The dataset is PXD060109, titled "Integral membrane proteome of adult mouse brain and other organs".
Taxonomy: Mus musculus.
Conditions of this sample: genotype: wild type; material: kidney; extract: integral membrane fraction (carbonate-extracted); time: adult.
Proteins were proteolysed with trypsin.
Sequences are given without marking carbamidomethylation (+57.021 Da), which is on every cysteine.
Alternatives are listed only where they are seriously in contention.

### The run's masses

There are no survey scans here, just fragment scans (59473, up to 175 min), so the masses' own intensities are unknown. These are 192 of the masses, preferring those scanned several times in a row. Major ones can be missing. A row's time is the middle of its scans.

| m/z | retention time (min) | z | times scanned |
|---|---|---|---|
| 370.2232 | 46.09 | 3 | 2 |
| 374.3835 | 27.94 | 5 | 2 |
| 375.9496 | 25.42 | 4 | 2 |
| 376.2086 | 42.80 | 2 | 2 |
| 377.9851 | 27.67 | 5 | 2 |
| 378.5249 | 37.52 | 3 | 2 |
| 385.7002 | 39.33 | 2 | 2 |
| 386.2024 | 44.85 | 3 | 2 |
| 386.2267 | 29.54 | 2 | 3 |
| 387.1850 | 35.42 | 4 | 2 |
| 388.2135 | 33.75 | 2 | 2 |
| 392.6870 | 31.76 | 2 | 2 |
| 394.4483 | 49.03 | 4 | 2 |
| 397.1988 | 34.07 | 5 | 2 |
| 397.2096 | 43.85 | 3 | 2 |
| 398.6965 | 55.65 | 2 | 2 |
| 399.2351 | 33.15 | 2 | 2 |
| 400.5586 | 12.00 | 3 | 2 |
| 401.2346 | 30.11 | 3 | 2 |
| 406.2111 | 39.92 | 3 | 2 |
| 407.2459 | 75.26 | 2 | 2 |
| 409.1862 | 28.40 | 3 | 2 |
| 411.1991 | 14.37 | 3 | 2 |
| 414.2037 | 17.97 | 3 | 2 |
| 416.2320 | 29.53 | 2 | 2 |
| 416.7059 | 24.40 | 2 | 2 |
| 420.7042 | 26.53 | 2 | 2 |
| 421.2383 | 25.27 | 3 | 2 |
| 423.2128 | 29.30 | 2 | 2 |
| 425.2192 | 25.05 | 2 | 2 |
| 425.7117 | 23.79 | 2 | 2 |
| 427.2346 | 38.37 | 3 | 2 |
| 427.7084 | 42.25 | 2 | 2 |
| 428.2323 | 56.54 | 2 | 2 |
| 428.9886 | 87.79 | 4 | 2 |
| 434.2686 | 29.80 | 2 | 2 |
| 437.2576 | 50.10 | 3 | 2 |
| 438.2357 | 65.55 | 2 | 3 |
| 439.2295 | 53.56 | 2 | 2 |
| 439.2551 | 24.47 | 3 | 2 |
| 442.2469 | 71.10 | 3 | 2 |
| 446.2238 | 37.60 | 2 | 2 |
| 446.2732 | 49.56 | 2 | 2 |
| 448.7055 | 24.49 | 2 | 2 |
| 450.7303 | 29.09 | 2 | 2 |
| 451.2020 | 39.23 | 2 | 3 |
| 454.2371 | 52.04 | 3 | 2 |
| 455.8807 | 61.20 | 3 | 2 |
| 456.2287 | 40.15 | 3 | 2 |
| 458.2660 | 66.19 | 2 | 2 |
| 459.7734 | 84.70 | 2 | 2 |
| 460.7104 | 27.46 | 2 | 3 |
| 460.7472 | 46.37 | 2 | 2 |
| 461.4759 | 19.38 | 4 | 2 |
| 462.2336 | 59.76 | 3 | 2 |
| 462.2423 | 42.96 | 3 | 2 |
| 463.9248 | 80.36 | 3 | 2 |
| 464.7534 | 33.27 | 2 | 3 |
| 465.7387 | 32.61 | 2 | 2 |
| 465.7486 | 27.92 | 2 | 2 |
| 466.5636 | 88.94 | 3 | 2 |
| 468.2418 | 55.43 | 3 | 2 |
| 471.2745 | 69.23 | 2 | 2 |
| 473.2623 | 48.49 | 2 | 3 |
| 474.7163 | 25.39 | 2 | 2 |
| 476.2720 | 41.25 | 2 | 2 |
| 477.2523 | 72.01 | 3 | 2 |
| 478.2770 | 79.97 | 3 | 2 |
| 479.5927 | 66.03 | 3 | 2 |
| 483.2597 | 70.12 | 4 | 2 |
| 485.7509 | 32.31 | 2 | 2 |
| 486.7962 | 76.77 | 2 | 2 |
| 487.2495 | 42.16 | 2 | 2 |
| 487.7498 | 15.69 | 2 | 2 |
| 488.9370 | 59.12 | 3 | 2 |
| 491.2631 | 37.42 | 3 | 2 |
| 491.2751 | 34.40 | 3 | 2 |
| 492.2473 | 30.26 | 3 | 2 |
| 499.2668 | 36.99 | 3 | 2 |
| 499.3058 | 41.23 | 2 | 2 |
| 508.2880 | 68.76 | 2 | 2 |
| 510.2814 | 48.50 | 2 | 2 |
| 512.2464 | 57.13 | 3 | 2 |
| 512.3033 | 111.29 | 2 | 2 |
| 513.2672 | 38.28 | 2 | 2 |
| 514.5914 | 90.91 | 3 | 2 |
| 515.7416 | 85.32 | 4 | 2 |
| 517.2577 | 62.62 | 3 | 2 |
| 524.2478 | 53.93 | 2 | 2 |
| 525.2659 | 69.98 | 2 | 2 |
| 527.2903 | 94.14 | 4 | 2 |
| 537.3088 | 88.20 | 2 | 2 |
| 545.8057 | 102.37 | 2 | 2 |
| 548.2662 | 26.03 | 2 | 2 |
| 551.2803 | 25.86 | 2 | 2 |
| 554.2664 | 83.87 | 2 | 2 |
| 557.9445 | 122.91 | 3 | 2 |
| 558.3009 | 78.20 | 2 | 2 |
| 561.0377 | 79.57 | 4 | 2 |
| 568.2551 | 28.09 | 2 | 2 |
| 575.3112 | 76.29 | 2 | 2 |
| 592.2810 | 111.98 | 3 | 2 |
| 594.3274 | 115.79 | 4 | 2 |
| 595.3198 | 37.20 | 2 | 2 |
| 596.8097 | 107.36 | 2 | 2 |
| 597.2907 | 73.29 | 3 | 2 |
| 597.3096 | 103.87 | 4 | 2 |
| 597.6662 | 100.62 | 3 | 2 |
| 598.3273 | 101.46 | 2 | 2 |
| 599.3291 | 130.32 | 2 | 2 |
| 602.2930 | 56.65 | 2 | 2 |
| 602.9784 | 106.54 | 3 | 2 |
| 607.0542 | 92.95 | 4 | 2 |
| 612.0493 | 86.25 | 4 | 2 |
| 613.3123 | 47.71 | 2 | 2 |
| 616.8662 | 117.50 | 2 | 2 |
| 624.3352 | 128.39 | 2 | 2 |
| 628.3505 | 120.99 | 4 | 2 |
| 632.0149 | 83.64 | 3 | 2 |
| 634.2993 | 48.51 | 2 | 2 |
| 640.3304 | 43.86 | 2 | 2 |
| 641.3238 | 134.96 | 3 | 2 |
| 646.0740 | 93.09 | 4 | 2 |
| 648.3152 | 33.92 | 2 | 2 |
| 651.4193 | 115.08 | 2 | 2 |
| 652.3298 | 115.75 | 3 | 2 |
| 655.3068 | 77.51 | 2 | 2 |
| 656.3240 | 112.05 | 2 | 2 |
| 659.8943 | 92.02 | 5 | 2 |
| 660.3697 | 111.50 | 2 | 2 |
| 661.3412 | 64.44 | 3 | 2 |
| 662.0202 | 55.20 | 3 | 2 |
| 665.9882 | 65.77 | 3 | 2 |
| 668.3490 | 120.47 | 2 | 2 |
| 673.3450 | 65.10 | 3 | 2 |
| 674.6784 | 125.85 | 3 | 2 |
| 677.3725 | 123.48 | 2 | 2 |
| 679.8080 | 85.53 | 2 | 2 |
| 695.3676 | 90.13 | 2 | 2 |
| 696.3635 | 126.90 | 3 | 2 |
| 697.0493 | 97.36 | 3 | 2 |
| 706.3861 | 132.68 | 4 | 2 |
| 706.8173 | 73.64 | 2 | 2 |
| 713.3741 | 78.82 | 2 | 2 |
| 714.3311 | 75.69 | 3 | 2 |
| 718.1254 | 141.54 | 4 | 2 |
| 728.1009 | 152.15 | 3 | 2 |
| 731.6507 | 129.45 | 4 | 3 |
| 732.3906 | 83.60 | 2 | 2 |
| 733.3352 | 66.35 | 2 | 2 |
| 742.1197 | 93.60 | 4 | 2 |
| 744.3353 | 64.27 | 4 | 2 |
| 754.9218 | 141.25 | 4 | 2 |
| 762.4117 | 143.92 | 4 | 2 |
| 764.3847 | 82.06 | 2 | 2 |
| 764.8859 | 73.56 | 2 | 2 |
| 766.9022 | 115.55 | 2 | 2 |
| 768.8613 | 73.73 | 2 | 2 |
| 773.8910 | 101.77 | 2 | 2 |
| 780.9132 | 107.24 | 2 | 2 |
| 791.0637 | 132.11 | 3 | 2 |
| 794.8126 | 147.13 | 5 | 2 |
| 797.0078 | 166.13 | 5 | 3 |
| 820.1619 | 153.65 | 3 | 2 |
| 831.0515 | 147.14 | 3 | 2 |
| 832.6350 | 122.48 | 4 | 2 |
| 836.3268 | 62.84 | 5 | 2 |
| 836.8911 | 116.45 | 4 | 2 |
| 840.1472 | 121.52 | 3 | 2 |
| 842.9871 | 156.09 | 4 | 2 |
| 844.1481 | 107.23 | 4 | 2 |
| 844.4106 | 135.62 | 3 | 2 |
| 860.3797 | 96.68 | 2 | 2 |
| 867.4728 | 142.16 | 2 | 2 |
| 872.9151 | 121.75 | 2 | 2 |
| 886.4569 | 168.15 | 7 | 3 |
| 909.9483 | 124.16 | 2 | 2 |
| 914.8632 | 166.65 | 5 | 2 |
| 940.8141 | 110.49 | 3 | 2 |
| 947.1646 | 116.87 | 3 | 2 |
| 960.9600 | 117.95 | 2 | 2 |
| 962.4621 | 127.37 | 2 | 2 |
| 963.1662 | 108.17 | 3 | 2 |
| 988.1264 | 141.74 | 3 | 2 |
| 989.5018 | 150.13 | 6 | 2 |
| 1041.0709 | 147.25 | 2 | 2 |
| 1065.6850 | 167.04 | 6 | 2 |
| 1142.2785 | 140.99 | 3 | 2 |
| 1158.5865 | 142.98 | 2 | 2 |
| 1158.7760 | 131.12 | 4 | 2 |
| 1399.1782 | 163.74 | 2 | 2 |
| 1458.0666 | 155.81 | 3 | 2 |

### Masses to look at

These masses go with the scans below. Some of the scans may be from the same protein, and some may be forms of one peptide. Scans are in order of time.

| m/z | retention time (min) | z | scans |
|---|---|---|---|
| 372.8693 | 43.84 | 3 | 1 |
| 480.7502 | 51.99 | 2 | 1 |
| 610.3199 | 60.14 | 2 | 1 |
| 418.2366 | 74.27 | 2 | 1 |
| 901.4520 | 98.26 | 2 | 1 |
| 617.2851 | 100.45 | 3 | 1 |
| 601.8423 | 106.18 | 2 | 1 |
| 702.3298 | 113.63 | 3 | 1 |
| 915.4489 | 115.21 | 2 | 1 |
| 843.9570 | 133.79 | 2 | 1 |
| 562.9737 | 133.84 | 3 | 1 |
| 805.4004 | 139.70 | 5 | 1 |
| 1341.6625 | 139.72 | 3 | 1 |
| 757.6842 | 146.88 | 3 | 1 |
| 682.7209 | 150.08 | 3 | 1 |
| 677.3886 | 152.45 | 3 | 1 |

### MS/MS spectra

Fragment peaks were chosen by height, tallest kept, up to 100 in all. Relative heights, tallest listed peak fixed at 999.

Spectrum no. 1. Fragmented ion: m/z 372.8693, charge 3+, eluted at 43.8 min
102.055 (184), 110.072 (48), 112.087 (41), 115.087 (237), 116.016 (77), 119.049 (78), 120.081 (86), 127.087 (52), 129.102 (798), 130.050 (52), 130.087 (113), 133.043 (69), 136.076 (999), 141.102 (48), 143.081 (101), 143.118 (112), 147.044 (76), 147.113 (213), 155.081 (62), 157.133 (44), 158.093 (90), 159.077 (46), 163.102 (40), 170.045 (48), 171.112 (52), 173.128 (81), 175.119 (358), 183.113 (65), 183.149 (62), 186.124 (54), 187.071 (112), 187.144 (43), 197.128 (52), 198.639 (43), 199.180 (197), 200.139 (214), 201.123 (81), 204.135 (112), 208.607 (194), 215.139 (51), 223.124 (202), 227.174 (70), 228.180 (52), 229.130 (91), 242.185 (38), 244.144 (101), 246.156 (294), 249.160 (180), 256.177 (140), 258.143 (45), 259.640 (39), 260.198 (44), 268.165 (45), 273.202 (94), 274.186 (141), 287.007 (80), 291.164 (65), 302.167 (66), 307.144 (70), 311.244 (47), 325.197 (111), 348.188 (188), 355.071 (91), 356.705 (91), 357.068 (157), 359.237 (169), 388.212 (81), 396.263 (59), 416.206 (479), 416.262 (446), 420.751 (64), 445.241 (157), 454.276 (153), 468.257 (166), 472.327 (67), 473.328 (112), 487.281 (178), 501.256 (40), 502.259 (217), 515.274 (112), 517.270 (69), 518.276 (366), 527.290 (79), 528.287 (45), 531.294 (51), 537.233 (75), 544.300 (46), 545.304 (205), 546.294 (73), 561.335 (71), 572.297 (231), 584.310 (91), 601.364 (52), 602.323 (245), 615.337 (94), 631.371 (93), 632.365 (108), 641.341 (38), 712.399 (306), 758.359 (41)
Peptide matches:
1. RVCVGEGLAR - almost certain
Protein: Cytochrome P450 2E1 (Cyp2e1, Q05421)
Peak labels: 416.206 (b3+), 416.262 (y4+), 175.119 (y1+), 246.156 (y2+), 602.323 (y6+), 572.297 (b5+), 545.304 (y5+), 208.607 (b3++), 102.055 (imm. E), 487.281 (a4+), 359.237 (y3+), 256.177 (b2+), 515.274 (b4+), 229.130 (y2-NH3+), 584.310 (y6-H2O+), 158.093 (y1-NH3+), 120.081 (b2-NH3++), 388.212 (a3+), 527.290 (y5-H2O+), 133.043 (imm. C(cam)), 228.180 (a2+), 544.300 (a5+), 258.143 (b4++), 758.359 (b7+), 112.087 (imm. R-NH3)

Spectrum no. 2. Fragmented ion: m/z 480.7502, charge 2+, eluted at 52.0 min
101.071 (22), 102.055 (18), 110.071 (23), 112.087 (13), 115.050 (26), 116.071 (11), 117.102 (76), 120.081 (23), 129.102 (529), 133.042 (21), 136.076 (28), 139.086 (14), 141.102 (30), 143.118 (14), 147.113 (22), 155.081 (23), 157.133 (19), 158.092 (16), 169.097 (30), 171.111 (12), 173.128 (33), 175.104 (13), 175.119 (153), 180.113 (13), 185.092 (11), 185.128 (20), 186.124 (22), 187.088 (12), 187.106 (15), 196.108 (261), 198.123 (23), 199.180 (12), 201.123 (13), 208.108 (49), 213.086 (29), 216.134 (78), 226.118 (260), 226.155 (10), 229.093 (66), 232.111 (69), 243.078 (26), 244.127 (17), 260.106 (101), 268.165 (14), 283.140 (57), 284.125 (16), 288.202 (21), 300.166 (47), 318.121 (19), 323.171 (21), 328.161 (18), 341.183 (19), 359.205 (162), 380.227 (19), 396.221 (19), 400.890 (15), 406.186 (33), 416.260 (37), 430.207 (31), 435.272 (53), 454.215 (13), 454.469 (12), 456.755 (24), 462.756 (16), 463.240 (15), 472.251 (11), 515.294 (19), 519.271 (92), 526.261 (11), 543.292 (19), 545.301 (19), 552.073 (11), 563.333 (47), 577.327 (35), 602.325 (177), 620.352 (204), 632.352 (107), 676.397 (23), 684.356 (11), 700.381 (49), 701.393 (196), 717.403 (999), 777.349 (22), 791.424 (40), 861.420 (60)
Against scan 1, the neutral mass is about 156.10 Da lighter. Recurring here: scan 1's y1+, y4+, y5+ and y6+. Moved by the same mass: scan 1's b3+ to 260.106 (b2+ here).
Peptide matches:
1. VCVGEGLAR - almost certain
Protein: Cytochrome P450 2E1 (Cyp2e1, Q05421)
Peak labels: 701.393 (y7+), 602.325 (y6+), 175.119 (y1+), 260.106 (b2+), 232.111 (a2+), 861.420 (y8+), 416.260 (y4+), 133.042 (imm. C(cam)), 545.301 (y5+), 102.055 (imm. E), 158.092 (y1-NH3+), 112.087 (imm. R-NH3)
Likely also present: APDVTTLSR [z=2] - 169.097 (b2+), 284.125 (b3+), 577.327 (y5+), 676.397 (y6+), 791.424 (y7+)

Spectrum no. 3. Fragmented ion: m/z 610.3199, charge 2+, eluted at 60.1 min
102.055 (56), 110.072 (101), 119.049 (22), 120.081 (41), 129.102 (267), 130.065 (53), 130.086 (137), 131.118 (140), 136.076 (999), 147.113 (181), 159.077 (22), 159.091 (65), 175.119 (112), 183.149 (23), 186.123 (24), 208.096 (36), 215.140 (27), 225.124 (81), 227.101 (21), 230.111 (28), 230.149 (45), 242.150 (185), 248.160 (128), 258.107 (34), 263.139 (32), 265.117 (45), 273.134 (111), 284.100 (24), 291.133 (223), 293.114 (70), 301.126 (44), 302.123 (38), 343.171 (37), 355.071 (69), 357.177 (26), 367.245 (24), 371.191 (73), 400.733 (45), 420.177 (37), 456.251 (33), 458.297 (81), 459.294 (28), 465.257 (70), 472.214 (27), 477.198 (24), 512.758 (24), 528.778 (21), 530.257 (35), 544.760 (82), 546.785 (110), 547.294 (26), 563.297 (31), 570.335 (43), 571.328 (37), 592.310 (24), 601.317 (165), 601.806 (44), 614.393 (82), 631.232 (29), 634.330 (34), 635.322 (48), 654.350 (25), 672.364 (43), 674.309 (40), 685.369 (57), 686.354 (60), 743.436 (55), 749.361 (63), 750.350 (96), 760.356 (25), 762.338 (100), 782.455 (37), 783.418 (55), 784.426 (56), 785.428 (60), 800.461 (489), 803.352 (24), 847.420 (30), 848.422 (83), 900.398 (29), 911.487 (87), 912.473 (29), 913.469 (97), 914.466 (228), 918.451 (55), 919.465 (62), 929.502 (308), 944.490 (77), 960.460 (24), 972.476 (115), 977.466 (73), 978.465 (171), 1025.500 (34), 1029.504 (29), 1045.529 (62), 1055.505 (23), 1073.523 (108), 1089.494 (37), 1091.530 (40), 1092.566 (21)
Peptide matches:
1. [Formyl]-VYEGERPLTK - more likely than not
Protein: Endoplasmic reticulum chaperone BiP (Hspa5, P20029), if the peptide is right
Peak labels: 136.076 (imm. Y), 800.461 (y7+), 929.502 (y8+), 129.102 (y1-H2O+), 291.133 (b2+), 147.113 (y1+), 601.317 (precursor-H2O++), 130.086 (y1-NH3+), 248.160 (y2+), 972.476 (b8+), 546.785 (y9++), 1073.523 (b9+), 762.338 (b6+), 911.487 (y8-H2O+), 614.393 (y5+), 458.297 (y4+), 465.257 (y8++), 293.114 (int(YE)), 1045.529 (a9+), 102.055 (imm. E), 743.436 (y6+), 265.117 (int(YE-CO)), 400.733 (y7++), 230.149 (y2-H2O+), 601.806 (precursor-NH3++), 782.455 (y7-H2O+), 420.177 (b3+), 343.171 (int(GER)), 456.251 (y8-H2O++), 263.139 (a2+), 912.473 (y8-NH3+), 215.140 (int(LT)), 472.214 (int(EGER)), 367.245 (int(RPL)), 477.198 (b4+), 1055.505 (b9-H2O+), 1092.566 (y9+)

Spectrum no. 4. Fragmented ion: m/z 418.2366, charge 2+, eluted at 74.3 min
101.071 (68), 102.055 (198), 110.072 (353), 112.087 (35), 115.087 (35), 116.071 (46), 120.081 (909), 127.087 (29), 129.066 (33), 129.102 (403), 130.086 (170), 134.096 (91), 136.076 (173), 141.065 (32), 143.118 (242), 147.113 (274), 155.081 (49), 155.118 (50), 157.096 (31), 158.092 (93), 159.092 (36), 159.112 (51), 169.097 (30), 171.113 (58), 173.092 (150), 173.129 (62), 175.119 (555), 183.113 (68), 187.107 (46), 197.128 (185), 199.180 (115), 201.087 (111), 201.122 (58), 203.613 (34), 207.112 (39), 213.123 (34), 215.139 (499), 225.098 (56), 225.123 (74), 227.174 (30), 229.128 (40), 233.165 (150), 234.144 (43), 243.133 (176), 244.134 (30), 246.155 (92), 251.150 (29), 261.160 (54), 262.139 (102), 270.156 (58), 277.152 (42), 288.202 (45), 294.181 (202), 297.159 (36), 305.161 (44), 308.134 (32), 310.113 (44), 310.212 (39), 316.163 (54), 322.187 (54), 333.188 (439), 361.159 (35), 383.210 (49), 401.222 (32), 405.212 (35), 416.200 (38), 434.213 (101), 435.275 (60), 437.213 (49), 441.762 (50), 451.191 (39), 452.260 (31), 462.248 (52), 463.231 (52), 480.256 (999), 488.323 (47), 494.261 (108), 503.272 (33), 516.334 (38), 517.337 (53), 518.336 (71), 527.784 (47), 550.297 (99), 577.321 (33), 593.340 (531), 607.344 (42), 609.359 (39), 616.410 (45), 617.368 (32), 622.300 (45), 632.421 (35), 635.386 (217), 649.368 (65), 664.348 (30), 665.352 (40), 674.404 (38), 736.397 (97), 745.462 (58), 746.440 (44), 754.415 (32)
Peptide matches:
1. ELIFSAR - highly likely
Protein: Methylglutaconyl-CoA hydratase, mitochondrial (Auh, Q9JLZ3)
Peak labels: 480.256 (y4+), 120.081 (imm. F), 175.119 (y1+), 593.340 (y5+), 215.139 (a2+), 333.188 (y3+), 102.055 (a1+), 243.133 (b2+), 233.165 (int(IF-CO)), 199.180 (int(LI-CO)), 158.092 (y1-NH3+), 246.155 (y2+), 225.123 (b2-H2O+), 316.163 (y3-NH3+), 261.160 (int(IF)), 463.231 (y4-NH3+), 462.248 (y4-H2O+), 229.128 (y2-NH3+), 112.087 (imm. R-NH3), 227.174 (int(LI))

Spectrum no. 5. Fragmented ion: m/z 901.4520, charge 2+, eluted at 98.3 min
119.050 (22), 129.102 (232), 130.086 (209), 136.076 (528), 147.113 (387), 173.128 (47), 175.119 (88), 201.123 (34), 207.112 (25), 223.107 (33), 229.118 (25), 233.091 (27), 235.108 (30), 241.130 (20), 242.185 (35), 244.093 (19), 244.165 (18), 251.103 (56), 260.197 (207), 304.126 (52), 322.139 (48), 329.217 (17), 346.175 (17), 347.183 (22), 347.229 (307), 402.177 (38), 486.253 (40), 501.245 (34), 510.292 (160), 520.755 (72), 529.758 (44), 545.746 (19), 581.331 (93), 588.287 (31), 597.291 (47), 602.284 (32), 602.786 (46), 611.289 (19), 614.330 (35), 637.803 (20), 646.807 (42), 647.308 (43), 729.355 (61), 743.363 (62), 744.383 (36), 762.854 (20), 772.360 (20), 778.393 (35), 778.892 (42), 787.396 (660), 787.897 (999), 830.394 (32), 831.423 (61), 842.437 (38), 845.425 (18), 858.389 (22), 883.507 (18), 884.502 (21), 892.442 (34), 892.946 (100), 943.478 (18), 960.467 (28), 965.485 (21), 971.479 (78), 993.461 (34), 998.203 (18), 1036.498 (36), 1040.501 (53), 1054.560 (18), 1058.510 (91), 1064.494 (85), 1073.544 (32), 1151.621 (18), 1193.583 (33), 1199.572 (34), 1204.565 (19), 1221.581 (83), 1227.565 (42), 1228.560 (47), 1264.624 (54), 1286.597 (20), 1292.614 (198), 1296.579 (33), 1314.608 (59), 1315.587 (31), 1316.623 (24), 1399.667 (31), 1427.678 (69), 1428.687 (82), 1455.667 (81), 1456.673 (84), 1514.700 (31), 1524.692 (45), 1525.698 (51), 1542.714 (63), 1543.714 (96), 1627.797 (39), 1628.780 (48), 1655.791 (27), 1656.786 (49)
Peptide matches:
1. IDTRNELESYAYSLK - almost certain
Protein: Endoplasmic reticulum chaperone BiP (Hspa5, P20029)
Peak labels: 787.897 (y13++ M+1), 787.396 (y13++), 136.076 (imm. Y), 147.113 (y1+), 347.229 (y3+), 129.102 (y1-H2O+), 130.086 (y1-NH3+), 260.197 (y2+), 1292.614 (b11+), 510.292 (y4+), 892.946 (precursor-NH3++), 1543.714 (b13+ M+1), 581.331 (y5+), 1058.510 (b9+), 1456.673 (b12+ M+1), 1221.581 (b10+), 1428.687 (a12+ M+1), 1455.667 (b12+), 971.479 (b8+), 520.755 (b9-H2O++), 1427.678 (a12+), 1542.714 (b13+), 831.423 (y7+), 729.355 (b6+), 251.103 (int(SY)), 1264.624 (a11+), 1040.501 (b9-H2O+), 304.126 (int(SYA-H2O)), 1525.698 (b13-H2O+ M+1), 1656.786 (b14+ M+1), 322.139 (int(SYA)), 602.786 (b10-H2O++ M+1), 1524.692 (b13-H2O+), 529.758 (b9++), 647.308 (b11++ M+1), 778.892 (y13-H2O++ M+1), 646.807 (b11++), 1627.797 (a14+), 842.437 (b7+), 242.185 (y2-H2O+), 778.393 (y13-H2O++), 892.442 (precursor-H2O++), 201.123 (a2+), 501.245 (int(TRNE)), 223.107 (int(SY-CO)), 1193.583 (a10+), 602.284 (b10-H2O++), 1073.544 (y9+), 235.108 (int(YA)), 960.467 (y8+), 233.091 (int(SY-H2O)), 1655.791 (b14+), 207.112 (int(YA-CO)), 229.118 (b2+), 637.803 (b11-H2O++), 762.854 (b13-H2O++), 244.093 (int(NE)), 611.289 (b10++), 943.478 (a8+), 329.217 (y3-H2O+)

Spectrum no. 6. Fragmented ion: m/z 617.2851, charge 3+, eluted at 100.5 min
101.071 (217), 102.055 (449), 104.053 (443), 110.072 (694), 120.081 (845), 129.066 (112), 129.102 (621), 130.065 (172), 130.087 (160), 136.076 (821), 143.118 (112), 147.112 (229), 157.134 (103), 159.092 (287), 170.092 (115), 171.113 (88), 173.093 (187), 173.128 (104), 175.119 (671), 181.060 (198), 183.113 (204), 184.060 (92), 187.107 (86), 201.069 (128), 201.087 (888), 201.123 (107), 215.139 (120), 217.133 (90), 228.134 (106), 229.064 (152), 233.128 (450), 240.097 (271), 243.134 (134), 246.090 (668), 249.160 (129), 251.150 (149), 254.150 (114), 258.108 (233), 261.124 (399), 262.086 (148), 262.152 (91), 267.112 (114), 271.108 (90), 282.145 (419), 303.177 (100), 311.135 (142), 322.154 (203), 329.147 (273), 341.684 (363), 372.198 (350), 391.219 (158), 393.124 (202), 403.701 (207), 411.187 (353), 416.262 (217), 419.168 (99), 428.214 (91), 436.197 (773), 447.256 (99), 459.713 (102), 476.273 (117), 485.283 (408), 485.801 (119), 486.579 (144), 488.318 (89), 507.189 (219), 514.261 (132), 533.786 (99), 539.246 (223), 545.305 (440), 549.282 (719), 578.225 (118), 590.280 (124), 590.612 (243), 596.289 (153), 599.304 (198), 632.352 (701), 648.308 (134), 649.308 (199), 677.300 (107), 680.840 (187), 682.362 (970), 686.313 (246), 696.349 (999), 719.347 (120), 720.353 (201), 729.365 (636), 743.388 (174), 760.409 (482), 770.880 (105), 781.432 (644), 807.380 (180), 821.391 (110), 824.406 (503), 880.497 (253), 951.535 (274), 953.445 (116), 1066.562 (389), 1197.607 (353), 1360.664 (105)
Peptide matches:
1. MNM[Oxidation]PYMDAVVHEIQR - highly likely
2. M[Oxidation]NMPYMDAVVHEIQR - less likely
Positional isomers that this scan does not fully resolve.
Protein: Cytochrome P450 2E1 (Cyp2e1, Q05421)
Peak labels (top candidate): 682.362 (y5+), 136.076 (imm. Y), 110.072 (imm. H), 175.119 (y1+), 246.090 (b2+), 781.432 (y6+), 729.365 (y12++), 102.055 (imm. E), 104.053 (imm. M), 545.305 (y4+), 1066.562 (y9+), 341.684 (y5++), 1197.607 (y10+), 951.535 (y8+), 880.497 (y7+), 507.189 (int(PYMD)), 101.071 (imm. Q), 416.262 (y3+), 393.124 (b3+), 720.353 (y12-H2O++), 599.304 (y10++), 680.840 (y11++), 391.219 (y6++), 229.064 (b2-NH3+), 486.579 (y12+++), 578.225 (int(PYMDA)), 476.273 (y8++), 677.300 (int(PYMDAV)), 1360.664 (y11+), 303.177 (y2+), 533.786 (y9++)

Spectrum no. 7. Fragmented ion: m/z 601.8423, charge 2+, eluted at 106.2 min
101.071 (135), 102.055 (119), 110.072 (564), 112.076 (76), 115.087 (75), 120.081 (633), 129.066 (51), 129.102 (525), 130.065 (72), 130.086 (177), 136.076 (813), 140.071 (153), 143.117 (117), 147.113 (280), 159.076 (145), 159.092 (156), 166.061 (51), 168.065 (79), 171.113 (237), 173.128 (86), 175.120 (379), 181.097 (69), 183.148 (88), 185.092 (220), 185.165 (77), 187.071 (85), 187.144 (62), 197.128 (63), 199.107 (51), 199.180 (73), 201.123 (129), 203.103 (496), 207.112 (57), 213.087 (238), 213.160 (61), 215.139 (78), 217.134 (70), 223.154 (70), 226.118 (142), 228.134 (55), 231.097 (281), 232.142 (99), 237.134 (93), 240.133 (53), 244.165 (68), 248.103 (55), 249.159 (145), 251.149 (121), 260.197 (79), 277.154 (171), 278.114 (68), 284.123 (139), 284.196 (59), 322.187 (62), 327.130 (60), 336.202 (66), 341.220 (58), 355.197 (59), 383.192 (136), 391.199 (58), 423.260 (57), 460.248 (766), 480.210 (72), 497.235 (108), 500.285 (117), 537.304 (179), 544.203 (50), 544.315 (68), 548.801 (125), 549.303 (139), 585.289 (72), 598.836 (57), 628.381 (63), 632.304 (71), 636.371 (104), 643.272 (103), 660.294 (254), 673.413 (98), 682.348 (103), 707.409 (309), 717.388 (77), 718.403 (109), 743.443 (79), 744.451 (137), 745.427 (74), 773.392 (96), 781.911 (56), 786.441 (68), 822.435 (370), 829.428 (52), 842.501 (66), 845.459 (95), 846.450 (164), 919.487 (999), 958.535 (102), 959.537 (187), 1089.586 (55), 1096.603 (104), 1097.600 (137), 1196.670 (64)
Peptide matches:
1. LGIPDAVNYIK - almost certain
Protein: E3 UFM1-protein ligase 1 (Ufl1, Q8CCJ3)
Peak labels: 919.487 (y8+), 136.076 (imm. Y), 460.248 (y8++), 129.102 (y1-H2O+), 822.435 (y7+), 707.409 (y6+), 147.113 (y1+), 660.294 (int(PDAVNY)), 171.113 (b2+), 537.304 (y4+), 130.086 (y1-NH3+), 549.303 (b6-H2O+), 284.123 (int(PDA)), 383.192 (int(GIPD)), 143.117 (a2+), 497.235 (int(PDAVN)), 636.371 (y5+), 260.197 (y2+), 284.196 (b3+), 391.199 (int(NYI)), 423.260 (y3+), 1089.586 (y10+)

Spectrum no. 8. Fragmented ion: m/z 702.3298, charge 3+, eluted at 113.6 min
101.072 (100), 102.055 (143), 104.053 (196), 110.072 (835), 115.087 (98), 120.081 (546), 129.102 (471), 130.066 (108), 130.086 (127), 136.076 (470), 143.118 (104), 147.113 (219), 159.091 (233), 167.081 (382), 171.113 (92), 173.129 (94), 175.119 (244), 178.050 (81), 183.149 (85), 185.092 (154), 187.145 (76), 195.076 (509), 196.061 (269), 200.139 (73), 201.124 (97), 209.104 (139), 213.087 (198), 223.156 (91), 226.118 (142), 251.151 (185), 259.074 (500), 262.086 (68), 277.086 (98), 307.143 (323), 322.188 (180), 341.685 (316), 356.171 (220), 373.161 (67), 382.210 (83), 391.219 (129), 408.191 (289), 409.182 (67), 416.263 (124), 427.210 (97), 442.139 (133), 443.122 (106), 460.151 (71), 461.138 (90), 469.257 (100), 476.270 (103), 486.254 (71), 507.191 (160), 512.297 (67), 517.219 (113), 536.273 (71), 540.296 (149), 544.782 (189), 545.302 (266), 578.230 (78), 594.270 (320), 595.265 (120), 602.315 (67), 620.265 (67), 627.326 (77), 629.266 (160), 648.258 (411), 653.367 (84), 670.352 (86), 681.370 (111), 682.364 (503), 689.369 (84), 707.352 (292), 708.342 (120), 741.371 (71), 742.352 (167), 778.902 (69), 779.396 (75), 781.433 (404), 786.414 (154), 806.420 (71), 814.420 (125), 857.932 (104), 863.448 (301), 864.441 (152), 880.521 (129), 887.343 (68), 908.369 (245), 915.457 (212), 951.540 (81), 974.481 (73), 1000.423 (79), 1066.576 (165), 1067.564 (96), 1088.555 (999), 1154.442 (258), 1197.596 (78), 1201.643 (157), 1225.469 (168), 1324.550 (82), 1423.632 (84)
Compared with scan 6, this peptide measures about 255.13 Da heavier. The peaks in common include that scan's y5+, y5++, y6+, y6++, y8+, y8++, y9+ and y10+. Shifted by that mass: that scan's b3+ to 648.258 (b5+ here).
Peptide matches:
1. DRMNMPYMDAVVHEIQR - almost certain
Protein: Cytochrome P450 2E1 (Cyp2e1, Q05421)
Peak labels: 110.072 (imm. H), 682.364 (y5+), 136.076 (imm. Y), 648.258 (b5+), 781.433 (y6+), 341.685 (y5++), 545.302 (y4+), 1154.442 (b9+), 908.369 (b7+), 175.119 (y1+), 104.053 (imm. M), 1225.469 (b10+), 1066.576 (y9+), 507.191 (int(PYMD)), 102.055 (imm. E), 391.219 (y6++), 416.263 (y3+), 517.219 (b4+), 476.270 (y8++), 101.072 (imm. Q), 1423.632 (b12+), 382.210 (y6-H2O++), 1324.550 (b11+), 951.540 (y8+), 1197.596 (y10+), 578.230 (int(PYMDA)), 373.161 (b6++), 620.265 (a5+)

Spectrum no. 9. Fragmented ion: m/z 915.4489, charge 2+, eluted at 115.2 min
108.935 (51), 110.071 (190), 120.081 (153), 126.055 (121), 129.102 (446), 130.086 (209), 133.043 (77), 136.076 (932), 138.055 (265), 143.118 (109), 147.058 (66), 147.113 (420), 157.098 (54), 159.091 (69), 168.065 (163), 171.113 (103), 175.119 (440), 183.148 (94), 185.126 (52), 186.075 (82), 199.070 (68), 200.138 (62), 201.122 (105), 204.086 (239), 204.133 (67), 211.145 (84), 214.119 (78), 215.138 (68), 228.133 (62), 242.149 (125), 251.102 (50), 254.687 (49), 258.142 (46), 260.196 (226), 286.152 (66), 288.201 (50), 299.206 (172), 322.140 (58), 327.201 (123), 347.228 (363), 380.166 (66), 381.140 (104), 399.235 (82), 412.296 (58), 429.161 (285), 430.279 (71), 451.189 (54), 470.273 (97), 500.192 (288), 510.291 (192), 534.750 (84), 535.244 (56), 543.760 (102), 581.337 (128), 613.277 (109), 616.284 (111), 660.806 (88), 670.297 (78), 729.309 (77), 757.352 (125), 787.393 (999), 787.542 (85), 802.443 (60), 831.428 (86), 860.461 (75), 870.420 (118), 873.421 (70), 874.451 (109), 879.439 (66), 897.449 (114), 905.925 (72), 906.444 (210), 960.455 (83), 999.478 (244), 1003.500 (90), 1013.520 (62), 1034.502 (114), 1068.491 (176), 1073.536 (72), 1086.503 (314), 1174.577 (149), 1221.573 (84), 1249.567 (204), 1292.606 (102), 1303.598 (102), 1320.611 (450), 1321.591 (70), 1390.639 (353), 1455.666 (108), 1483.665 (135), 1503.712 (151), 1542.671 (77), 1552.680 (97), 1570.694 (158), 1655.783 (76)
Compared with scan 5, this peptide measures about 27.99 Da heavier. Shared peaks include scan 5's y2+, y3+, y4+, y5+, y7+, y8+, y9+ and y13++. Shifted by that mass, divided by the ion's charge: scan 5's b6+ to 757.352, b7+ to 870.420, b8+ to 999.478, b9+ to 1086.503, b9++ to 543.760.
Peptide matches:
1. [Formyl]-IDTRNELESYAYSLK - more likely than not
Protein: Endoplasmic reticulum chaperone BiP (Hspa5, P20029), if the peptide is right
Peak labels: 787.393 (y13++), 136.076 (imm. Y), 1320.611 (b11+), 129.102 (y1-H2O+), 147.113 (y1+), 347.228 (y3+), 1086.503 (b9+), 999.478 (b8+), 260.196 (y2+), 906.444 (precursor-H2O++), 130.086 (y1-NH3+), 1249.567 (b10+), 510.291 (y4+), 1068.491 (b9-H2O+), 1570.694 (b13+), 1483.665 (b12+), 581.337 (y5+), 757.352 (b6+), 870.420 (b7+), 616.284 (b10-H2O++), 1455.666 (a12+), 201.122 (int(SL)), 543.760 (b9++), 1292.606 (a11+), 1303.598 (b11-NH3+), 1552.680 (b13-H2O+), 660.806 (b11++), 831.428 (y7+), 534.750 (b9-H2O++), 1221.573 (a10+), 960.455 (y8+), 1073.536 (y9+), 322.140 (int(SYA)), 535.244 (b9-NH3++), 251.102 (int(SY))

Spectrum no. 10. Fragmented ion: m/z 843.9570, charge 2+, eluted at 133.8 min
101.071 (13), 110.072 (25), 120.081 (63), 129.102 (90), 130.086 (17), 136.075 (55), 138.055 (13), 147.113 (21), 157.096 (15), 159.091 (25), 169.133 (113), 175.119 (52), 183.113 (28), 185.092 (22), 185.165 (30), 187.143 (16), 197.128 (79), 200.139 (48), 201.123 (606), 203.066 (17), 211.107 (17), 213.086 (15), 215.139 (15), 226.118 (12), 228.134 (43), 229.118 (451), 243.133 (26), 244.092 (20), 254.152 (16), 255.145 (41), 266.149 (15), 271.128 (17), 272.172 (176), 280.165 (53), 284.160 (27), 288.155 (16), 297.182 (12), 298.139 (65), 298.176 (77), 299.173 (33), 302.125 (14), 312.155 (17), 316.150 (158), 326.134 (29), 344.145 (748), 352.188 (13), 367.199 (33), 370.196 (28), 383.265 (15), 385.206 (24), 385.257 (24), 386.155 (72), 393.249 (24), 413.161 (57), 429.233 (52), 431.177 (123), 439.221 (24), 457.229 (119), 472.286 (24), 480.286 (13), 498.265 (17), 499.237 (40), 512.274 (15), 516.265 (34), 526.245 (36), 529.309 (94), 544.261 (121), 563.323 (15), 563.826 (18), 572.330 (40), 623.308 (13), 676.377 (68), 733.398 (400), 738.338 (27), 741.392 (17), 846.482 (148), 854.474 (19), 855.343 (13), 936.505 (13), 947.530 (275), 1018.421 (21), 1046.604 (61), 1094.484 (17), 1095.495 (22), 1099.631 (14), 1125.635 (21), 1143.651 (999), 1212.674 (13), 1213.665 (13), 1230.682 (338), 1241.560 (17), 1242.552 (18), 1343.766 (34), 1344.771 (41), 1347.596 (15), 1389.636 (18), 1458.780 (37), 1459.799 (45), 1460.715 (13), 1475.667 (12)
Peptide matches:
1. DIDLSPVTIGFGSIPR - almost certain
Protein: Cytochrome P450 2E1 (Cyp2e1, Q05421)
Peak labels: 1143.651 (y11+), 344.145 (b3+), 201.123 (a2+), 229.118 (b2+), 733.398 (y7+), 1230.682 (y12+), 947.530 (y9+), 272.172 (y2+), 316.150 (a3+), 846.482 (y8+), 544.261 (b5+), 457.229 (b4+), 169.133 (int(PV-CO)), 529.309 (y5+), 197.128 (int(PV)), 298.176 (int(LSP)), 676.377 (y6+), 120.081 (imm. F), 1046.604 (y10+), 280.165 (int(LSP-H2O)), 429.233 (a4+), 175.119 (y1+), 255.145 (y2-NH3+), 1344.771 (y13+ M+1), 572.330 (y11++), 526.245 (b5-H2O+), 516.265 (a5+), 1343.766 (y13+), 326.134 (b3-H2O+), 284.160 (int(SPV)), 439.221 (b4-H2O+), 385.206 (int(SPVT)), 385.257 (y3+), 472.286 (y4+), 185.092 (int(SP)), 1125.635 (y11-H2O+), 563.826 (y11-H2O++ M+1), 211.107 (b2-H2O+), 187.143 (int(TI-CO)), 215.139 (int(TI)), 266.149 (int(SPV-H2O)), 157.096 (int(SP-CO)), 563.323 (y11-H2O++), 1213.665 (y12-NH3+), 1212.674 (y12-H2O+), 623.308 (b6-H2O+), 936.505 (b9-H2O+)

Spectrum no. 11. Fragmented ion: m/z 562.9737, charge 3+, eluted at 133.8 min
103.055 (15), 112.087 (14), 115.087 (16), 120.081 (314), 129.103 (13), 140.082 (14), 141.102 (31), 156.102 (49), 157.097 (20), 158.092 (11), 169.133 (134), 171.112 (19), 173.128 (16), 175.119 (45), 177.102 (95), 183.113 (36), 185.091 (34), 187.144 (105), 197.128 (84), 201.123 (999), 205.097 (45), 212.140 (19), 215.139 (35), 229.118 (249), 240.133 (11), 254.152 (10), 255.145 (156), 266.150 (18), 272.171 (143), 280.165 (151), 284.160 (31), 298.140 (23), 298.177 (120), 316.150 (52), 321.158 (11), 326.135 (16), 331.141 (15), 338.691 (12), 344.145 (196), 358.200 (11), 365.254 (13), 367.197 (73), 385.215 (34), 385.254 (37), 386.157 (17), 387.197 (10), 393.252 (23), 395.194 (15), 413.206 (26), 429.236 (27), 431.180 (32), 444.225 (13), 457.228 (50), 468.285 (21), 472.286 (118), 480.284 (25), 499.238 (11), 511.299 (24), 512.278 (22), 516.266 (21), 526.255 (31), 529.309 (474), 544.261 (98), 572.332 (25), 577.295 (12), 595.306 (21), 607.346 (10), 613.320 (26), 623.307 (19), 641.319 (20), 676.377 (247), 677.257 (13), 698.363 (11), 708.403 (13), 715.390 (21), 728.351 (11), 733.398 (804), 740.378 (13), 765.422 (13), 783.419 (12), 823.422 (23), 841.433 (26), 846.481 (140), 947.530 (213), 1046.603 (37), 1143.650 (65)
The same neutral mass as scan 10, at another charge and at about the same time. Recurring here: that scan's y5+, y6+, y7+, y8+, y9+, y10+, y11+ and y11++.
Peptide matches:
1. DIDLSPVTIGFGSIPR - almost certain
Protein: Cytochrome P450 2E1 (Cyp2e1, Q05421)
Peak labels: 201.123 (a2+), 733.398 (y7+), 529.309 (y5+), 120.081 (imm. F), 229.118 (b2+), 676.377 (y6+), 947.530 (y9+), 344.145 (b3+), 255.145 (y2-NH3+), 280.165 (int(LSP-H2O)), 272.171 (y2+), 846.481 (y8+), 169.133 (int(PV-CO)), 298.177 (int(LSP)), 472.286 (y4+), 187.144 (int(TI-CO)), 544.261 (b5+), 177.102 (int(GF-CO)), 197.128 (int(PV)), 1143.650 (y11+), 316.150 (a3+), 457.228 (b4+), 175.119 (y1+), 205.097 (int(GF)), 1046.603 (y10+), 385.254 (y3+), 215.139 (int(TI)), 185.091 (int(SP)), 526.255 (b5-H2O+), 284.160 (int(SPV)), 429.236 (a4+), 841.433 (b8+), 413.206 (int(DLSP)), 613.320 (a6+), 572.332 (y11++), 511.299 (y5-H2O+), 823.422 (b8-H2O+), 512.278 (y5-NH3+), 715.390 (y7-H2O+), 516.266 (a5+), 641.319 (b6+), 157.097 (int(SP-CO)), 623.307 (b6-H2O+), 171.112 (int(IG)), 266.150 (int(SPV-H2O)), 326.135 (b3-H2O+), 112.087 (imm. R-NH3), 740.378 (b7+), 338.691 (y6++), 358.200 (y7-H2O++), 158.092 (y1-NH3+)

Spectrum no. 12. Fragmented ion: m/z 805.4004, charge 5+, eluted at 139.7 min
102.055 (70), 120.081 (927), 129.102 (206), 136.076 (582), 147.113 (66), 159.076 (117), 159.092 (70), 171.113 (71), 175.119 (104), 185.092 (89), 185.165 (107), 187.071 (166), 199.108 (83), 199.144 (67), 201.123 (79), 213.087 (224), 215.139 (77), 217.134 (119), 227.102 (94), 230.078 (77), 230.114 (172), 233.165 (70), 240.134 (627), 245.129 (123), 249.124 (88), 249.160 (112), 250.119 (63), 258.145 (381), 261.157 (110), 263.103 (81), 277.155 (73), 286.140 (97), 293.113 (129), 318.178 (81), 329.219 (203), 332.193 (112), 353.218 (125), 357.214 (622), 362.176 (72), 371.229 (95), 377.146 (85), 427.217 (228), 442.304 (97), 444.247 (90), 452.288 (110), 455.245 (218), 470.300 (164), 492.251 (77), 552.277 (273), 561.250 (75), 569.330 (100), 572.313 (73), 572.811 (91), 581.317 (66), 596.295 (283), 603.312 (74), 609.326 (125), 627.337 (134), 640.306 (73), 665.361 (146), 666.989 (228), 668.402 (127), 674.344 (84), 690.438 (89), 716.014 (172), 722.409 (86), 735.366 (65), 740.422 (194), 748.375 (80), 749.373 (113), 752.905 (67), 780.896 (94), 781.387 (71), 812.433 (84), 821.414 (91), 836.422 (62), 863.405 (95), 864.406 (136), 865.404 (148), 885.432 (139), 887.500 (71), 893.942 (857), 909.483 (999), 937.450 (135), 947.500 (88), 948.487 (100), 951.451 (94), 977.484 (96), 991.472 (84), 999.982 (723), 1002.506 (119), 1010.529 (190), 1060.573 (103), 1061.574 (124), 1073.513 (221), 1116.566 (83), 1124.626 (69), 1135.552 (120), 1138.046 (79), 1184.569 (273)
Peptide matches:
1. GTVVIPTLDSLLFDNYEFPDPETFKPEHFLNENGK - highly likely
Protein: Cytochrome P450 2E1 (Cyp2e1, Q05421)
Peak labels: 120.081 (imm. F), 893.942 (y15++), 999.982 (y17++), 240.134 (b3-H2O+), 357.214 (b4+), 136.076 (imm. Y), 258.145 (b3+), 596.295 (y15+++), 1184.569 (y10+), 666.989 (y17+++), 427.217 (int(PTLD)), 213.087 (int(PD)), 1073.513 (y18++), 129.102 (y1-H2O+), 329.219 (a4+), 716.014 (y18+++), 470.300 (b5+), 885.432 (y15-NH3++), 627.337 (int(PTLDSL)), 293.113 (int(YE)), 668.402 (b7+), 245.129 (int(FP)), 217.134 (int(FP-CO)), 159.076 (b2+), 452.288 (b5-H2O+), 442.304 (a5+), 951.451 (y16++), 227.102 (int(PE)), 780.896 (y13++), 821.414 (y7+), 185.092 (int(PD-CO)), 249.124 (int(TF)), 377.146 (int(FDN)), 991.472 (y17-NH3++), 674.344 (y6+), 199.108 (int(PT)), 318.178 (y3+), 263.103 (int(FD)), 1138.046 (y19++), 201.123 (int(TV)), 230.078 (int(DN)), 215.139 (int(TL)), 603.312 (int(PETFK)), 171.113 (int(PT-CO)), 102.055 (imm. E), 199.144 (int(VV)), 147.113 (y1+)

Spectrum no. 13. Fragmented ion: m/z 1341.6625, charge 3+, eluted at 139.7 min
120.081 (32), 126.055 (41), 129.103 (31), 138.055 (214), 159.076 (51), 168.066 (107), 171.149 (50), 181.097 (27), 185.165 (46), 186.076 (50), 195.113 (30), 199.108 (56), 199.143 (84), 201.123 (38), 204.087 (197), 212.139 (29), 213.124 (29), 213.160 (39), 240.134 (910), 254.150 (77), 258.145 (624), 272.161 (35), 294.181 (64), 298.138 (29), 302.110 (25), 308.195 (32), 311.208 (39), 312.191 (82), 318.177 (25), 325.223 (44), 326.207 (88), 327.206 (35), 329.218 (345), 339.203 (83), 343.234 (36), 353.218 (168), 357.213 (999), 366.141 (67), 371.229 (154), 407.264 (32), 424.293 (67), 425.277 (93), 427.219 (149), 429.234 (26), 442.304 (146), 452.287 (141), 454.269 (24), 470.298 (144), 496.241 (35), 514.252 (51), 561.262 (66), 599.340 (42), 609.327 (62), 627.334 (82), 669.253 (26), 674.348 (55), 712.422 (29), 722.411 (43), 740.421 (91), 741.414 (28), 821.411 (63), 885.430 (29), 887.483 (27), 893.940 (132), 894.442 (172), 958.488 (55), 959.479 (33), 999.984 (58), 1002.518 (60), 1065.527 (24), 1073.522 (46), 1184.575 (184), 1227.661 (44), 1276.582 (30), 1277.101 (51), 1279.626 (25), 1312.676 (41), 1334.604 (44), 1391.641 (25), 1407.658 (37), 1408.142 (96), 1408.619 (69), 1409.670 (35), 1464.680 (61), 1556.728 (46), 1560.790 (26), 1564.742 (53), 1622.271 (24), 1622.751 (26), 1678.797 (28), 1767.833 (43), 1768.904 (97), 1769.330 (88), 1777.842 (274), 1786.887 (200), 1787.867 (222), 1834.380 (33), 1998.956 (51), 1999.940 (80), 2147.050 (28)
Same neutral mass as scan 12, in a different charge state and at about the same time. Recurring here: that scan's b5+, y3+, y6+, y7+, y10+, y15++, y17++ and y18++.
Peptide matches:
1. GTVVIPTLDSLLFDNYEFPDPETFKPEHFLNENGK - almost certain
Protein: Cytochrome P450 2E1 (Cyp2e1, Q05421)
Peak labels: 357.213 (b4+), 240.134 (b3-H2O+), 258.145 (b3+), 329.218 (a4+), 1786.887 (y15+), 1184.575 (y10+), 894.442 (y15++ M+1), 427.219 (int(PTLD)), 442.304 (a5+), 470.298 (b5+), 452.287 (b5-H2O+), 893.940 (y15++), 425.277 (int(IPTL)), 199.143 (int(VV)), 339.203 (b4-H2O+), 312.191 (int(IPT)), 627.334 (int(PTLDSL)), 561.262 (y5+), 294.181 (int(IPT-H2O)), 821.411 (y7+), 999.984 (y17++), 199.108 (int(PT)), 674.348 (y6+), 958.488 (y8+), 1998.956 (y17+), 514.252 (int(PTLDS)), 159.076 (b2+), 171.149 (int(VV-CO)), 185.165 (int(VI-CO)), 1073.522 (y18++), 1312.676 (y11+), 213.160 (int(VI)), 201.123 (int(TV)), 1407.658 (y23++), 120.081 (imm. F), 129.103 (y1-H2O+), 1276.582 (y21++), 885.430 (y15-NH3++), 181.097 (int(PT-H2O)), 1560.790 (y13+), 429.234 (int(LDSL)), 318.177 (y3+)

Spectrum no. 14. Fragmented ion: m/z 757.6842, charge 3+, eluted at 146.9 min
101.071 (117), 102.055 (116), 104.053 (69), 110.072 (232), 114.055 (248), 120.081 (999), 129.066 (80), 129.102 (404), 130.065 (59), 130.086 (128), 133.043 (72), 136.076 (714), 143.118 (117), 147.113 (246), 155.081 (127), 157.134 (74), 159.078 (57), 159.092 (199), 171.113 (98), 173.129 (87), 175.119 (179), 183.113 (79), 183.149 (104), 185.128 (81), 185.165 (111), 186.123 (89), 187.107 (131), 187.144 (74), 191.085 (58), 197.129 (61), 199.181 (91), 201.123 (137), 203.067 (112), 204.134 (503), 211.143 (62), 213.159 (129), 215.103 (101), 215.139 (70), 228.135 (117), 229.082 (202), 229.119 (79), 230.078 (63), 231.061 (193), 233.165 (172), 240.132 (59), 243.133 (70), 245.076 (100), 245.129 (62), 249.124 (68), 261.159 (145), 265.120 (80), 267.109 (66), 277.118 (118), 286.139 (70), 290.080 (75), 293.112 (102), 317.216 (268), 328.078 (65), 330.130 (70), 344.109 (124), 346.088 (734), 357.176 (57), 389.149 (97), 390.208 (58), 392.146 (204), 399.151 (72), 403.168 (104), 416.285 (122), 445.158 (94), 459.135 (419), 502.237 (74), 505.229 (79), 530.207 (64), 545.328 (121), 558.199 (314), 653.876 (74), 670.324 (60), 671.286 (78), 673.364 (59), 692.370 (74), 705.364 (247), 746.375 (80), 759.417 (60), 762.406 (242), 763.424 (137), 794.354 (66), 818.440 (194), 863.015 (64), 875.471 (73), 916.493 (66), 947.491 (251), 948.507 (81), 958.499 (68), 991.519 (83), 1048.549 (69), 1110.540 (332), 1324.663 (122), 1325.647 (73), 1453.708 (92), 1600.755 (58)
Peptide matches:
1. [Acetyl]-ADDDVLFEDVYELCEVIGK - almost certain
Protein: Peripheral plasma membrane protein CASK (Cask, O70589)
Peak labels: 120.081 (imm. F), 346.088 (int(DDD)), 136.076 (imm. Y), 204.134 (y2+), 459.135 (b4+), 129.102 (y1-H2O+), 1110.540 (y9+), 558.199 (b5+), 317.216 (y3+), 947.491 (y8+), 114.055 (b1+), 705.364 (y6+), 147.113 (y1+), 392.146 (int(FED)), 229.082 (b2+), 818.440 (y7+), 231.061 (int(DD)), 233.165 (int(LF-CO)), 261.159 (int(LF)), 201.123 (int(EV-CO)), 187.107 (y2-NH3+), 213.159 (int(VL)), 130.086 (y1-NH3+), 344.109 (b3+), 1324.663 (y11+), 416.285 (y4+), 545.328 (y5+), 277.118 (int(FE)), 143.118 (int(IG-CO)), 102.055 (imm. E), 203.067 (int(DD-CO)), 185.165 (int(VL-CO)), 293.112 (int(YE)), 215.103 (int(DV)), 245.076 (int(ED)), 171.113 (int(IG)), 389.149 (int(CEV)), 445.158 (int(DDDV)), 1453.708 (y12+), 186.123 (y2-H2O+), 265.120 (int(YE-CO)), 229.119 (int(EV)), 505.229 (int(LFED)), 671.286 (b6+), 290.080 (int(CE)), 133.043 (imm. C(cam)), 243.133 (int(EL)), 330.130 (int(DDV)), 215.139 (int(EL-CO)), 249.124 (int(FE-CO)), 530.207 (a5+), 1600.755 (y13+)

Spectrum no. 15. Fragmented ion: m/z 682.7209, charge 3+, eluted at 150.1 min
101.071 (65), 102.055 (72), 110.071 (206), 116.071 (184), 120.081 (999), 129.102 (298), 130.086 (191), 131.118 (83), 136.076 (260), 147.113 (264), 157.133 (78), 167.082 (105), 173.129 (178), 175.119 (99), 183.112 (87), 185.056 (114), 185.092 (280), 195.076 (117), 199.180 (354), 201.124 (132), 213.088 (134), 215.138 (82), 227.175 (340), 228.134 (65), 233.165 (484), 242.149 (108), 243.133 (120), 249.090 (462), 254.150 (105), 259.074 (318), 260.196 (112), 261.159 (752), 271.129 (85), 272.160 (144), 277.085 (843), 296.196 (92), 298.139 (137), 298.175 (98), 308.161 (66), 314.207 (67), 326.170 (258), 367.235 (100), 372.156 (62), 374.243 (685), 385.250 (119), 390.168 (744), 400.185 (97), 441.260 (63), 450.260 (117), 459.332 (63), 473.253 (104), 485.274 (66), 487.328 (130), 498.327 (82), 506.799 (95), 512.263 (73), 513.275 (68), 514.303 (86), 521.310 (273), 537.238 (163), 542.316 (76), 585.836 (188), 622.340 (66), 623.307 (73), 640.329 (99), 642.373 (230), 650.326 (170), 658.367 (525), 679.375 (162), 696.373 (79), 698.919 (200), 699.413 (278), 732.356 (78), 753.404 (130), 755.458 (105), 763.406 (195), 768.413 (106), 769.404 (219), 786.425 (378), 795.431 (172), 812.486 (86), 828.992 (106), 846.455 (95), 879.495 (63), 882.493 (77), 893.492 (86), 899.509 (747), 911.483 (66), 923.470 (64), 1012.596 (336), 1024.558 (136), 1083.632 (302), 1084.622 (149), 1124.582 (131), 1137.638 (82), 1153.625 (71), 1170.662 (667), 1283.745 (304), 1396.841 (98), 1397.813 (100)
Peptide matches:
1. M[Oxidation]ELFLLLSAILQHFNLK - almost certain
Protein: Cytochrome P450 2E1 (Cyp2e1, Q05421)
Peak labels: 120.081 (imm. F), 277.085 (b2+), 261.159 (y4++), 899.509 (y7+), 390.168 (b3+), 374.243 (y3+), 1170.662 (y10+), 658.367 (y5+), 249.090 (a2+), 786.425 (y6+), 199.180 (int(LL-CO)), 227.175 (int(LL)), 1012.596 (y8+), 259.074 (b2-H2O+), 1283.745 (y11+), 1083.632 (y9+), 129.102 (y1-H2O+), 521.310 (y4+), 147.113 (y1+), 326.170 (b3-CH4SO+), 642.373 (y11++), 769.404 (y6-NH3+), 110.071 (imm. H), 698.919 (y12++), 763.406 (b6+), 130.086 (y1-NH3+), 585.836 (y10++), 173.129 (int(LS-CO)), 650.326 (b5+), 537.238 (b4+), 272.160 (int(LSA)), 213.088 (b2-CH4SO+), 201.124 (int(LS)), 487.328 (int(LFLL)), 243.133 (int(EL)), 450.260 (y7++), 260.196 (y2+), 242.149 (int(LQ)), 828.992 (y14++), 755.458 (y13++), 254.150 (int(LSA-H2O)), 1396.841 (y12+), 506.799 (y8++), 296.196 (int(LLS-H2O)), 183.112 (int(LS-H2O)), 812.486 (b7-CH4SO+), 215.138 (int(EL-CO)), 882.493 (y7-NH3+), 542.316 (y9++), 512.263 (int(HFNL)), 102.055 (imm. E), 1153.625 (y10-NH3+), 314.207 (int(LLS)), 228.134 (int(NL)), 101.071 (imm. Q), 372.156 (b3-H2O+)

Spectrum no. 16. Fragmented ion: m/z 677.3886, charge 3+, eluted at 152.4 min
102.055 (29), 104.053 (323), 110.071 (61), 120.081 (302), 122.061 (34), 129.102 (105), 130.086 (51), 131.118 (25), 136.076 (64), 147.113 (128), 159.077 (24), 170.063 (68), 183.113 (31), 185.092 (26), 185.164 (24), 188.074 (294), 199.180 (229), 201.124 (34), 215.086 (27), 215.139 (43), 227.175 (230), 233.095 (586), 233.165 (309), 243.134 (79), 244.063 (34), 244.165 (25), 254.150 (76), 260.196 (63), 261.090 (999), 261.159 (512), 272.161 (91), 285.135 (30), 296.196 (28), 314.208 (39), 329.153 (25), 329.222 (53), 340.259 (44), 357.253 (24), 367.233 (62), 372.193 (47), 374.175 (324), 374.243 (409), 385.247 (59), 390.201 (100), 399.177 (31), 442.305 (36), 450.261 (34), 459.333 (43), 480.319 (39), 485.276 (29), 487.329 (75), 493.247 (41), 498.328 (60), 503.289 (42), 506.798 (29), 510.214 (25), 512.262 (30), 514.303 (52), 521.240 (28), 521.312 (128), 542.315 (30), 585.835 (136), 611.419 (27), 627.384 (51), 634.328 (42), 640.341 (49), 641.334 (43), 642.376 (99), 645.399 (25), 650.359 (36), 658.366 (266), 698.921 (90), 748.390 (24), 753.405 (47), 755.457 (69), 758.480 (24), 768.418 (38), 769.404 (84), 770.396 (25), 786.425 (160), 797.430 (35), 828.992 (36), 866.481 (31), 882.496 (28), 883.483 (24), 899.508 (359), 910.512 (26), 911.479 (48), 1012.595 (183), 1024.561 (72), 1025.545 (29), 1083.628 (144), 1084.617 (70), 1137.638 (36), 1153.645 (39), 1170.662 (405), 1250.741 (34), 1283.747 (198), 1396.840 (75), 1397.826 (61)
Compared with scan 15, this peptide measures about 16.00 Da lighter. The peaks in common include that scan's y10+, y10++, y11+, y11++, y12+, y12++, y13++ and y14++. Shifted by that mass: scan 15's b2+ to 261.090, b3+ to 374.175, b4+ to 521.240, b5+ to 634.328.
Peptide matches:
1. MELFLLLSAILQHFNLK - almost certain
Protein: Cytochrome P450 2E1 (Cyp2e1, Q05421)
Peak labels: 261.090 (b2+), 233.095 (a2+), 261.159 (y4++), 374.243 (y3+), 1170.662 (y10+), 899.508 (y7+), 374.175 (b3+), 104.053 (imm. M), 120.081 (imm. F), 658.366 (y5+), 227.175 (int(LL)), 199.180 (int(LL-CO)), 1283.747 (y11+), 1012.595 (y8+), 786.425 (y6+), 1083.628 (y9+), 585.835 (y10++), 147.113 (y1+), 521.312 (y4+), 129.102 (y1-H2O+), 390.201 (int(ELF)), 642.376 (y11++), 272.161 (int(LSA)), 698.921 (y12++), 769.404 (y6-NH3+), 243.134 (int(EL)), 254.150 (int(LSA-H2O)), 1396.840 (y12+), 487.329 (int(LFLL)), 755.457 (y13++), 260.196 (y2+), 110.071 (imm. H), 385.247 (int(LLSA)), 130.086 (y1-NH3+), 372.193 (int(ELF-H2O)), 340.259 (int(LLL)), 641.334 (y5-NH3+), 215.139 (int(EL-CO)), 503.289 (int(ELFL)), 634.328 (b5+), 493.247 (a4+), 1153.645 (y10-NH3+), 314.208 (int(LLS)), 828.992 (y14++), 201.124 (int(LS)), 450.261 (y7++), 399.177 (int(HFN)), 183.113 (int(LS-H2O)), 285.135 (int(HF)), 542.315 (y9++), 512.262 (int(HFNL)), 506.798 (y8++), 102.055 (imm. E), 521.240 (b4+), 882.496 (y7-NH3+), 296.196 (int(LLS-H2O)), 159.077 (int(SA))

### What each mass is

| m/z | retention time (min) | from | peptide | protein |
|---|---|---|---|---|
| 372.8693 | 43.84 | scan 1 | RVCVGEGLAR | Cyp2e1 |
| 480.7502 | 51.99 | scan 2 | VCVGEGLAR | Cyp2e1 |
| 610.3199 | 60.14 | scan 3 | [Formyl]-VYEGERPLTK (uncertain) | Hspa5, if the peptide is right |
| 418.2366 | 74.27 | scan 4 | ELIFSAR | Auh |
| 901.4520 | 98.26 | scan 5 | IDTRNELESYAYSLK | Hspa5 |
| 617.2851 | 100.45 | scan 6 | MNM[Oxidation]PYMDAVVHEIQR (site uncertain) | Cyp2e1 |
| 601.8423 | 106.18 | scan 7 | LGIPDAVNYIK | Ufl1 |
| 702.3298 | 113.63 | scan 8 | DRMNMPYMDAVVHEIQR | Cyp2e1 |
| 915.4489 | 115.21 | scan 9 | [Formyl]-IDTRNELESYAYSLK (uncertain) | Hspa5, if the peptide is right |
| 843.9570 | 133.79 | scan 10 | DIDLSPVTIGFGSIPR | Cyp2e1 |
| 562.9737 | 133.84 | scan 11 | DIDLSPVTIGFGSIPR | Cyp2e1 |
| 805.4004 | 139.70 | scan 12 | GTVVIPTLDSLLFDNYEFPDPETFKPEHFLNENGK | Cyp2e1 |
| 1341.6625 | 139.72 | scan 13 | GTVVIPTLDSLLFDNYEFPDPETFKPEHFLNENGK | Cyp2e1 |
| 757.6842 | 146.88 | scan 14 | [Acetyl]-ADDDVLFEDVYELCEVIGK | Cask |
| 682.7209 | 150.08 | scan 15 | M[Oxidation]ELFLLLSAILQHFNLK | Cyp2e1 |
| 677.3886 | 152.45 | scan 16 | MELFLLLSAILQHFNLK | Cyp2e1 |

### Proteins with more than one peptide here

- Scans 1, 2, 6, 8, 10, 11, 12, 13, 15 and 16: 7 peptides of Cytochrome P450 2E1 (Cyp2e1, Q05421). These scans cover residues 343-359, 386-420, 435-461 and 468-483 of its 493 residues.